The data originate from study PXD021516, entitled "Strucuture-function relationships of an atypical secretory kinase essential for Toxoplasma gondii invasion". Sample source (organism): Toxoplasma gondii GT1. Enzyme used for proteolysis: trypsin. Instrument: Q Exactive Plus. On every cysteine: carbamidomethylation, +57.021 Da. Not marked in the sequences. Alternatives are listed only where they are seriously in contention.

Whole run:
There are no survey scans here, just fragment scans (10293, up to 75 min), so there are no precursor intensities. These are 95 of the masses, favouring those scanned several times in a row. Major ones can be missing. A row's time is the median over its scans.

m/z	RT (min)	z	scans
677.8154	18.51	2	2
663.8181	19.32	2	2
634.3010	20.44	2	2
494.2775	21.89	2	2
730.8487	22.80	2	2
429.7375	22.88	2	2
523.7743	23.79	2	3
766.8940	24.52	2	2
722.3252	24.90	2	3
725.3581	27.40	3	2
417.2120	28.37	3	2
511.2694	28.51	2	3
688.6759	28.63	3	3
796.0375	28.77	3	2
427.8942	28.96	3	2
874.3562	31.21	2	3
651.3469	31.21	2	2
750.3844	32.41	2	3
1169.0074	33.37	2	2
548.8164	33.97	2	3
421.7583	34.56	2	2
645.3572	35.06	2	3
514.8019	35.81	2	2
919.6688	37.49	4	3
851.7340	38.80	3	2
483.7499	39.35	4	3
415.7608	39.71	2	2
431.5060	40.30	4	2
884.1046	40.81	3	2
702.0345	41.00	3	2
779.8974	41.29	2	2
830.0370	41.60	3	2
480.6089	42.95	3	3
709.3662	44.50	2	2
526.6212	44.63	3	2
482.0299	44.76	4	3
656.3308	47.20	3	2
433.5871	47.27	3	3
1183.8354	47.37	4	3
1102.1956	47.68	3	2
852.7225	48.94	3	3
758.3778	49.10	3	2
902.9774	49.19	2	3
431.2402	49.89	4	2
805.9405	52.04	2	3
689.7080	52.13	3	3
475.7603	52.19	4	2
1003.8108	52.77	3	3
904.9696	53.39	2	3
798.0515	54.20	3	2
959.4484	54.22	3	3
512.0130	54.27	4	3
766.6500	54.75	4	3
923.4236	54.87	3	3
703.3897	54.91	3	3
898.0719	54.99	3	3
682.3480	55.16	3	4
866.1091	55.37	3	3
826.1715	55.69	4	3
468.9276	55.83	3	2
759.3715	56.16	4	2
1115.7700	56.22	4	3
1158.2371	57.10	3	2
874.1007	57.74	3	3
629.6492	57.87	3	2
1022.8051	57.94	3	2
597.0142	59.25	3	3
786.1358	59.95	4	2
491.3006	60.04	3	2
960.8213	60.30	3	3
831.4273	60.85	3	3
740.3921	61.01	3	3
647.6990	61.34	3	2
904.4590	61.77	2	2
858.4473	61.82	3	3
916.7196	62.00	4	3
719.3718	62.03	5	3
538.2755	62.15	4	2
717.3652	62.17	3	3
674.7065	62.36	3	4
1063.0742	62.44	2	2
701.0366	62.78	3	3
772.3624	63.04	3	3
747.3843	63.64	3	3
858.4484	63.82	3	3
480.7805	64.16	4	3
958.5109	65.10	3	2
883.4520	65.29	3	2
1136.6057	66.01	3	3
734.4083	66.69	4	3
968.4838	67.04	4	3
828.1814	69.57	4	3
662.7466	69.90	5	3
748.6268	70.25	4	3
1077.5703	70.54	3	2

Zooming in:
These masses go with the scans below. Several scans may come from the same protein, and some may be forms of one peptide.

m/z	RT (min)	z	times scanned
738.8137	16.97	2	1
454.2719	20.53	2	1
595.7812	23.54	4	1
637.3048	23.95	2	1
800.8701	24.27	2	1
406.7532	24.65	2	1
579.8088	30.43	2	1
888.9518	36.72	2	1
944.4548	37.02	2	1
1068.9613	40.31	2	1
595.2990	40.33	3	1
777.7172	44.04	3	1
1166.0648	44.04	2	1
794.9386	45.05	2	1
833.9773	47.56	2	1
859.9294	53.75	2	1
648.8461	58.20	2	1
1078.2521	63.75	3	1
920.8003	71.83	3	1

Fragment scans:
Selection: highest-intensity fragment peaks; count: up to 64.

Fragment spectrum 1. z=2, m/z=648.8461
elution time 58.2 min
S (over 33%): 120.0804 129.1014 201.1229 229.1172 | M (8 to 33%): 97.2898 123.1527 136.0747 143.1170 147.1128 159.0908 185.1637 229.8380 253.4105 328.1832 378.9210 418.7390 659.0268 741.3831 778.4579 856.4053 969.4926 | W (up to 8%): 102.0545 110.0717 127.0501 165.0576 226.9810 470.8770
Putative IDs:
1. DIVLDFFNVSK (very high)
Fragment assignments: 201.12 a2; 120.08 imm(F); 229.12 b2; 129.10 y1-H2O; 328.18 b3; 969.49 y8; 741.38 y6; 856.41 y7; 147.11 y1

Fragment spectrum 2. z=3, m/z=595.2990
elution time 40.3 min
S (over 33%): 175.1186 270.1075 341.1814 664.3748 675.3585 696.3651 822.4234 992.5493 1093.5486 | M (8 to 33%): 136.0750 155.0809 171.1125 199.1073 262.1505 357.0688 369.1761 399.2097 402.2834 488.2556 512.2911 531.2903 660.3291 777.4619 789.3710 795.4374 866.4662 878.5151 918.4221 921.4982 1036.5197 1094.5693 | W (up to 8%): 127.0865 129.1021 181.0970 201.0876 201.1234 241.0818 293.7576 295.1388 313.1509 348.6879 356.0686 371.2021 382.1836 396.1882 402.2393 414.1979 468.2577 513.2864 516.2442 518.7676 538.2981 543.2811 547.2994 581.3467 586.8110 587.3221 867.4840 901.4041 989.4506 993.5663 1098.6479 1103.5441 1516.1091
Putative IDs:
1. VRDPLDVAEEEENLR (very high)
Fragment assignments: 696.37 b6; 175.12 y1; 789.37 y6; 660.33 y5; 531.29 y4; 795.44 b7; 918.42 y7; 866.47 b8; 989.45 y8; 348.69 b6++; 901.40 y7-NH3; 371.20 b3; 402.24 y3; 581.35 b5; 513.29 y4-H2O; 468.26 b4

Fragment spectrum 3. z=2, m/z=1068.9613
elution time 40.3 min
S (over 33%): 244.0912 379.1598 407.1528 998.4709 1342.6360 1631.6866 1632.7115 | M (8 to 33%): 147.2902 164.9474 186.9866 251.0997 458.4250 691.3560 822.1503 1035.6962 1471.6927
Putative IDs:
1. GADYVCESTGVFCTTEAAAK (high)
Fragment assignments: 379.16 a4; 998.47 y9; 1342.64 y13; 1631.69 y15; 244.09 b3; 407.15 b4; 691.36 y7; 1471.69 y14

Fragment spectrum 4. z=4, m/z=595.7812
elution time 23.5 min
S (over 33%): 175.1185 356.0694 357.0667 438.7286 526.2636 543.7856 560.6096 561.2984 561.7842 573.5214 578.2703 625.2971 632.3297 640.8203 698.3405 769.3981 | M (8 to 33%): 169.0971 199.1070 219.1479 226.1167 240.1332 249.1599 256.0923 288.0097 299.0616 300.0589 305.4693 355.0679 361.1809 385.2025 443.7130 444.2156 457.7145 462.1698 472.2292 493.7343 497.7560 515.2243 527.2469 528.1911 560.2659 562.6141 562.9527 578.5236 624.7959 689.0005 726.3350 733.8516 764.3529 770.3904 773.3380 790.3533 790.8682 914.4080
Putative IDs:
1. APEEKTEEADSAAGPQHASLADR (very high)
Fragment assignments: 561.78 y11++; 561.30 y5; 526.26 y10++; 632.33 y6; 769.40 y7; 175.12 y1; 640.82 y13++; 698.34 y14++; 497.76 y9++; 226.12 int. PQ; 385.20 y7++; 914.41 b8; 733.85 y15++; 457.71 b8++; 361.18 y3; 169.10 b2

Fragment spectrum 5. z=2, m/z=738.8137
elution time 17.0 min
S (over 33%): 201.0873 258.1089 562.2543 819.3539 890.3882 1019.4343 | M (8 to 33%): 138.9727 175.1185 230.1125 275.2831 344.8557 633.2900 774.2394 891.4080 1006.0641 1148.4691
Putative IDs:
1. AGEAEEAGEAGGASDR (very high)
Fragment assignments: 819.35 y9; 890.39 y10; 258.11 b3; 1019.43 y11; 562.25 y6; 201.09 int. EA; 633.29 y7; 1148.47 y12; 175.12 y1; 230.11 a3

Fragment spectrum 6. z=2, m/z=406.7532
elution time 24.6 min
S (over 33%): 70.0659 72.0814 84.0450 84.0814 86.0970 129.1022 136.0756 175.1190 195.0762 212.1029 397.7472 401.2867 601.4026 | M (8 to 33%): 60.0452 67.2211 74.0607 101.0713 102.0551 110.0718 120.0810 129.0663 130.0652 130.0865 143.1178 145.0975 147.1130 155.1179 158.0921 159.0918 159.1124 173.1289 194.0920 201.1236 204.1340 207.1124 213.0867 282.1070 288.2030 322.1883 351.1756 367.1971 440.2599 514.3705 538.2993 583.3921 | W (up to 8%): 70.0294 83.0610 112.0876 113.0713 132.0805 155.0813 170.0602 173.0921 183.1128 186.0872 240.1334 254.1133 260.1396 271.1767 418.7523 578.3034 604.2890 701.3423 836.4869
Putative IDs:
1. NPLSLLR (high)
Fragment assignments: 86.10 imm(L/I); 195.08 b2-NH3; 397.75 p-H2O++; 601.40 y5; 70.07 imm(P); 175.12 y1; 212.10 b2; 401.29 y3; 583.39 y5-H2O; 288.20 y2; 60.05 imm(S); 158.09 y1-NH3; 173.13 int. LS-CO; 201.12 int. LS; 194.09 b2-H2O; 183.11 int. LS-H2O; 271.18 y2-NH3; 112.09 imm(R-NH3)

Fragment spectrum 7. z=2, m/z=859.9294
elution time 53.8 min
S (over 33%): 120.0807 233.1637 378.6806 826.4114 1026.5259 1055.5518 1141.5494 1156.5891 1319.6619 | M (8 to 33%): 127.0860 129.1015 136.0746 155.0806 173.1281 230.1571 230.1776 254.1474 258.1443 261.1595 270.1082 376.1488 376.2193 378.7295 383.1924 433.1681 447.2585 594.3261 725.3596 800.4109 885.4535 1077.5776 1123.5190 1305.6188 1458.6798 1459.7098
Putative IDs:
1. FLGPYDSLTMFATQK (very high)
Fragment assignments: 120.08 imm(F); 233.16 a2; 826.41 y7; 1141.55 y10; 1026.53 y9; 1458.68 y13; 155.08 int. GP; 261.16 b2; 127.09 int. GP-CO; 725.36 y6; 376.15 int. PYD; 433.17 int. GPYD; 594.33 y5; 376.22 y3; 136.07 imm(Y); 447.26 y4; 129.10 y1-H2O; 258.14 y2-NH3

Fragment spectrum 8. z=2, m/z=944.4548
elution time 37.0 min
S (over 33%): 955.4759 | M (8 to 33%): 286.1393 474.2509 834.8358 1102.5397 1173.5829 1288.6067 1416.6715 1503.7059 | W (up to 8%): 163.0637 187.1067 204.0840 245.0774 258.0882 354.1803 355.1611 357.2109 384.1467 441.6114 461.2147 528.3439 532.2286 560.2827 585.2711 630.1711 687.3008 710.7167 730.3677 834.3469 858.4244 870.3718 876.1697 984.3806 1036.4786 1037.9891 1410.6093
Putative IDs:
1. VADVSGADAFPGAQQPAMR (very high)
Fragment assignments: 955.48 y9; 1102.54 y10; 286.14 b3; 1503.71 y15; 1416.67 y14; 1288.61 y12; 474.25 y4; 1173.58 y11; 858.42 y8; 730.37 y6; 187.11 int. VS

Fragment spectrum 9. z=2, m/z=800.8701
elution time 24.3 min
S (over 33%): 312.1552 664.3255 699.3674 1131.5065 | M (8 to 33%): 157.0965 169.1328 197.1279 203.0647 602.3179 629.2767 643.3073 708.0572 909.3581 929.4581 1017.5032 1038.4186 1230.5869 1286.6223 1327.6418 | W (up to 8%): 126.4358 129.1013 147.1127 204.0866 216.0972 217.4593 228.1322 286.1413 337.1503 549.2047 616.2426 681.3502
Putative IDs:
1. SDAPVDSETPPTGEAK (very high)
Fragment assignments: 699.37 y7; 664.33 y13++; 1131.51 y11; 312.16 int. PVD; 169.13 int. PV-CO; 602.32 y6; 197.13 int. PV; 929.46 y9; 1230.59 y12; 203.06 b2; 629.28 int. PVDSET; 1327.64 y13; 681.35 y7-H2O; 147.11 y1; 129.10 y1-H2O

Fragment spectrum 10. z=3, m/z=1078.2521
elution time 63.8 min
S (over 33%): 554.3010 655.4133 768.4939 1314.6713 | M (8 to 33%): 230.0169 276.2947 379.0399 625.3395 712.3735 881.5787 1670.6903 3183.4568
Putative IDs:
1. LPAFLLLLPQAATSPAENAPAFSSLSAPPANR (low)
Fragment assignments: 554.30 y5; 1314.67 y13; 768.49 b7; 655.41 b6; 881.58 b8; 712.37 y7; 625.34 y6

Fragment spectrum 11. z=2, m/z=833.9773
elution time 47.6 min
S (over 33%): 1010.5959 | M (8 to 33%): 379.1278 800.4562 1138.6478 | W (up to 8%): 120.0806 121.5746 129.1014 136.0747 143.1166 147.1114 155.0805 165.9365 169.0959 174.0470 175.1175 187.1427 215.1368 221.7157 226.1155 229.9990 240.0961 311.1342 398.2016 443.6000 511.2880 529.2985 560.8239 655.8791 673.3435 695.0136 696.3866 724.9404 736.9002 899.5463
Putative IDs:
1. TLGSGLQPLPQSLLSR (high)
Fragment assignments: 1010.60 y9; 800.46 y7; 1138.65 y10; 398.20 b5-H2O; 175.12 y1; 560.82 y10-H2O++; 187.14 a2; 511.29 b6-H2O; 226.12 int. QP; 529.30 b6; 215.14 b2

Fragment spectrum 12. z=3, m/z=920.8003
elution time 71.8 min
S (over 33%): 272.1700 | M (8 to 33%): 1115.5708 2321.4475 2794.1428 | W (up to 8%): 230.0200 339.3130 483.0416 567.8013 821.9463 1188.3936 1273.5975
Putative IDs:
1. GSASDLCSLVQTLATELLQTERDPR (low)
Fragment assignments: 272.17 y2; 1115.57 y19++; 821.95 y14++

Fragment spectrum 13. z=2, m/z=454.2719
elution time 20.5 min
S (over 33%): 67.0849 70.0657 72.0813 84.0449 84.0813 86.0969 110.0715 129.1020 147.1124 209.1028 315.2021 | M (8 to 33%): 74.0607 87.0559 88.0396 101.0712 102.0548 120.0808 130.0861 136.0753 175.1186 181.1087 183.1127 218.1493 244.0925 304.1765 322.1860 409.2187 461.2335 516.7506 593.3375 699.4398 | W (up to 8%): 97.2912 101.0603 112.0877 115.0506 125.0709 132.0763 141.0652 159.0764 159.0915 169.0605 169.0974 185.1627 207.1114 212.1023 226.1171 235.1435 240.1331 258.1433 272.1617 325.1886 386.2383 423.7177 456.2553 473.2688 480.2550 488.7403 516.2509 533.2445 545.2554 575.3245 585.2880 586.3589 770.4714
Putative IDs:
1. HAIISAPAK (very high)
Fragment assignments: 110.07 imm(H); 70.07 imm(P); 129.10 y1-H2O; 84.08 imm(K-NH3); 86.10 imm(L/I); 209.10 b2; 315.20 y3; 147.11 y1; 130.09 y1-NH3; 181.11 a2; 699.44 y7; 322.19 b3; 593.34 b6; 218.15 y2; 304.18 b3-H2O; 141.07 int. SA-H2O; 386.24 y4; 169.10 int. AP; 240.13 int. APA; 770.47 y8; 575.32 b6-H2O; 159.08 int. SA; 586.36 y6; 473.27 y5; 272.16 int. ISA

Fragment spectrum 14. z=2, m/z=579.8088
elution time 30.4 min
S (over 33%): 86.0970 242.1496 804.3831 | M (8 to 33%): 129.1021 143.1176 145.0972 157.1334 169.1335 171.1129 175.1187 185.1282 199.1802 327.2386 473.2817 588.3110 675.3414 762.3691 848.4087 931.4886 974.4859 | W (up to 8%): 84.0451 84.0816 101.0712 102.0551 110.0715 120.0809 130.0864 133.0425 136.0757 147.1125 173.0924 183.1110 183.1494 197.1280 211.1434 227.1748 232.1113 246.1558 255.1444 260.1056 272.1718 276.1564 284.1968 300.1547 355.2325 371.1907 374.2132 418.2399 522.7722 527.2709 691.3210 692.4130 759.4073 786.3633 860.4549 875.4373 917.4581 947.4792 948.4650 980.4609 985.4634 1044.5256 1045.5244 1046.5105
Putative IDs:
1. LAGLESDVQAR (very high)
Fragment assignments: 86.10 imm(L/I); 804.38 y7; 242.15 b3; 675.34 y6; 974.49 y9; 157.13 a2; 185.13 b2; 473.28 y4; 175.12 y1; 171.11 int. GL; 143.12 int. GL-CO; 327.24 a4; 588.31 y5; 1045.52 y10; 374.21 y3; 246.16 y2; 102.06 imm(E); 917.46 y8; 84.05 imm(E-H2O); 101.07 imm(Q); 300.15 int. GLE; 355.23 b4; 371.19 int. AGLE

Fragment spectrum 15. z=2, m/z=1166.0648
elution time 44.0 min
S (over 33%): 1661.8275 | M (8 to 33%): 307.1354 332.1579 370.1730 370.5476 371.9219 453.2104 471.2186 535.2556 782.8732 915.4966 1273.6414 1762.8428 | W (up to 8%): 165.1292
Putative IDs:
1. AQPSNATPGFSATGEPLGIGEMAK (high)
Fragment assignments: 1661.83 y17; 915.50 y9; 370.17 int. PSNA; 535.26 y5; 1762.84 y18; 471.22 int. PSNAT; 1273.64 y13; 782.87 y16++; 332.16 y3-NH3

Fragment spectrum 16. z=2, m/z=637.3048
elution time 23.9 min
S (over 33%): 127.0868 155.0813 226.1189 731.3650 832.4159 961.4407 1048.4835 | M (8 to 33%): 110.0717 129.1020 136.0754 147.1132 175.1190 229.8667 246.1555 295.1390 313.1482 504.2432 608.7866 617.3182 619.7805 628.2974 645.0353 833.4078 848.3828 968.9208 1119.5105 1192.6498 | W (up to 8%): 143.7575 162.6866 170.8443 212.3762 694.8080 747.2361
Putative IDs:
1. GPASETGGLEEAR (very high)
Fragment assignments: 832.42 y8; 155.08 b2; 731.37 y7; 127.09 a2; 1048.48 y10; 961.44 y9; 226.12 b3; 1119.51 y11; 175.12 y1; 628.30 p-H2O++; 295.14 b4-H2O; 246.16 y2; 608.79 y12++; 313.15 b4; 504.24 y4; 617.32 y5

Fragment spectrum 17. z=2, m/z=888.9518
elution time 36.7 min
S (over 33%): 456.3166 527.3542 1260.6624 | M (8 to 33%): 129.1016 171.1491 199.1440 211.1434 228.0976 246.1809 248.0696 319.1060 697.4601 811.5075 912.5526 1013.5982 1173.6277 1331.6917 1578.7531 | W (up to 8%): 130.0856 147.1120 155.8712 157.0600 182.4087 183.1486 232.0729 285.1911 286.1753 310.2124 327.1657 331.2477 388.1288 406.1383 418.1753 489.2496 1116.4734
Putative IDs:
1. VVSCASCTTNGLAPLVK (very high)
Fragment assignments: 456.32 y4; 1260.66 y12; 527.35 y5; 171.15 a2; 199.14 b2; 248.07 int. SC; 1173.63 y11; 246.18 y2; 129.10 y1-H2O; 319.11 int. SCA; 697.46 y7; 1331.69 y13; 912.55 y9; 1013.60 y10; 1578.75 y15; 211.14 int. PL; 811.51 y8; 147.11 y1; 310.21 int. PLV; 418.18 int. VSCA; 286.18 b3; 130.09 y1-NH3; 183.15 int. PL-CO; 406.14 int. SCAS; 232.07 int. CA

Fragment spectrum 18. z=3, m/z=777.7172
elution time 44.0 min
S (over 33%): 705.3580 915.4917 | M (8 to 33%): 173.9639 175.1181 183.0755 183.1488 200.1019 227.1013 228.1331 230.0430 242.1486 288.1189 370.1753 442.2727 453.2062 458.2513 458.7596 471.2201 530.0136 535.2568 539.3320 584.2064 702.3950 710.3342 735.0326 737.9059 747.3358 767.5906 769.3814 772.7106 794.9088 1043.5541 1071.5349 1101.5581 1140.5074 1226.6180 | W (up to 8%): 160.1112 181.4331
Putative IDs:
1. AQPSNATPGFSATGEPLGIGEMAK (low)
Fragment assignments: 915.49 y9; 705.36 y7; 228.13 int. GIG; 200.10 b2; 1101.56 y11; 535.26 y5; 471.22 int. PSNAT; 458.25 y9++; 288.12 int. TGE; 183.08 b2-NH3

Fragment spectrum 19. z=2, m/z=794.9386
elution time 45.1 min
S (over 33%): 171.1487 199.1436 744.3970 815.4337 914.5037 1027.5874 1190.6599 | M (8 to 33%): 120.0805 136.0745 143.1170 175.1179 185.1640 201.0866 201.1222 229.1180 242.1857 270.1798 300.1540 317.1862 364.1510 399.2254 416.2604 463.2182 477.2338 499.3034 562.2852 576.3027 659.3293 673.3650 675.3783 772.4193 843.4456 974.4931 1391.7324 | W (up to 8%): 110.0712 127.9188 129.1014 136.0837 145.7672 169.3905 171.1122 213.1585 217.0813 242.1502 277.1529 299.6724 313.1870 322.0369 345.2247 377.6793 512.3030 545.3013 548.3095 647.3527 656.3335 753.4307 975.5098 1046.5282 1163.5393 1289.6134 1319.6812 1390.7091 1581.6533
Putative IDs:
1. VVAEYLVAAQEAAVR (very high)
Fragment assignments: 815.43 y8; 914.50 y9; 1027.59 y10; 744.40 y7; 171.15 a2; 199.14 b2; 1190.66 y11; 270.18 b3; 136.07 imm(Y); 175.12 y1; 673.37 y6; 364.15 int. AEY; 416.26 y4; 399.23 b4; 201.09 int. AE; 477.23 int. AEYL; 242.19 a3; 185.16 int. LV-CO; 562.29 b5; 463.22 int. VAEY; 143.12 int. VA-CO; 675.38 b6; 1319.68 y12; 1390.71 y13; 171.11 int. VA; 242.15 int. VAA; 345.22 y3; 545.30 y5; 277.15 int. YL; 656.33 y6-NH3; 213.16 int. LV
Looks chimeric with: DIADEAMAICPQVR [z=2] - 229.12 b2; 300.15 b3; 659.33 y5; 843.45 y7; 974.49 y8

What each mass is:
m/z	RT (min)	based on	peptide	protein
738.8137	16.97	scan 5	AGEAEEAGEAGGASDR	PhoD-like phosphatase metallophosphatase domain-containing protein (S7UMK5)
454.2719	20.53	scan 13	HAIISAPAK	Glyceraldehyde-3-phosphate dehydrogenase GAPDH2 (S7WDK9)
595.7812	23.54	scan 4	APEEKTEEADSAAGPQHASLADR	Putative PP2C (S7UVM5)
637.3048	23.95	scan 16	GPASETGGLEEAR	PhoD-like phosphatase metallophosphatase domain-containing protein (S7UMK5)
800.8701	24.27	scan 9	SDAPVDSETPPTGEAK	Putative PP2C (S7UVM5)
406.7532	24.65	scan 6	NPLSLLR	PhoD-like phosphatase metallophosphatase domain-containing protein (S7UMK5)
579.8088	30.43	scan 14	LAGLESDVQAR	Glyceraldehyde-3-phosphate dehydrogenase GAPDH2 (S7WDK9)
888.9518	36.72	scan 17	VVSCASCTTNGLAPLVK	Glyceraldehyde-3-phosphate dehydrogenase GAPDH2 (S7WDK9)
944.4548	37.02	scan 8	VADVSGADAFPGAQQPAMR	Thioredoxin domain-containing protein (S7V464)
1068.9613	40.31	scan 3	GADYVCESTGVFCTTEAAAK	Glyceraldehyde-3-phosphate dehydrogenase GAPDH2 (S7WDK9)
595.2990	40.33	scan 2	VRDPLDVAEEEENLR	Thioredoxin domain-containing protein (S7V464)
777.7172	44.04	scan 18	AQPSNATPGFSATGEPLGIGEMAK (uncertain)	Thioredoxin domain-containing protein (S7V464), if the peptide is right
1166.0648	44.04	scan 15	AQPSNATPGFSATGEPLGIGEMAK	Thioredoxin domain-containing protein (S7V464)
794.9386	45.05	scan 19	VVAEYLVAAQEAAVR	Glyceraldehyde-3-phosphate dehydrogenase GAPDH2 (S7WDK9)
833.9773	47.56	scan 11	TLGSGLQPLPQSLLSR	Thioredoxin domain-containing protein (S7V464)
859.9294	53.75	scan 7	FLGPYDSLTMFATQK	Thioredoxin domain-containing protein (S7V464)
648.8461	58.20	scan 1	DIVLDFFNVSK	PhoD-like phosphatase metallophosphatase domain-containing protein (S7UMK5)
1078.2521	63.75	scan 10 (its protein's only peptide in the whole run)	LPAFLLLLPQAATSPAENAPAFSSLSAPPANR (uncertain)	UBX domain-containing protein (S7UQ83), if the peptide is right (rests on one peptide)
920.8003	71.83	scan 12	GSASDLCSLVQTLATELLQTERDPR (uncertain)	Glyceraldehyde-3-phosphate dehydrogenase GAPDH2 (S7WDK9), if the peptide is right

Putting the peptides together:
- Scans 1, 5, 6 and 16: 4 peptides of PhoD-like phosphatase metallophosphatase domain-containing protein (TGGT1_252380, S7UMK5). These scans cover residues 245-255, 629-635, 678-690 and 1037-1052 of its 1214 residues.
- Scans 2, 7, 8, 11 and 15: 5 peptides of Thioredoxin domain-containing protein (TGGT1_269950, S7V464). These scans cover residues 362-377, 446-464, 554-568, 759-773 and 812-835 of its 944 residues. Scan 18 may belong here too.
- Scans 3, 13, 14, 17 and 19: 5 peptides of Glyceraldehyde-3-phosphate dehydrogenase GAPDH2 (TGGT1_269190, S7WDK9). These scans cover residues 249-259, 269-283, 732-751, 761-769 and 792-808 of its 995 residues. Scan 12 may belong here too.
- Scans 4 and 9: 2 peptides of Putative PP2C (TGGT1_281580, S7UVM5). These scans cover residues 37-52 and 118-140 of its 673 residues.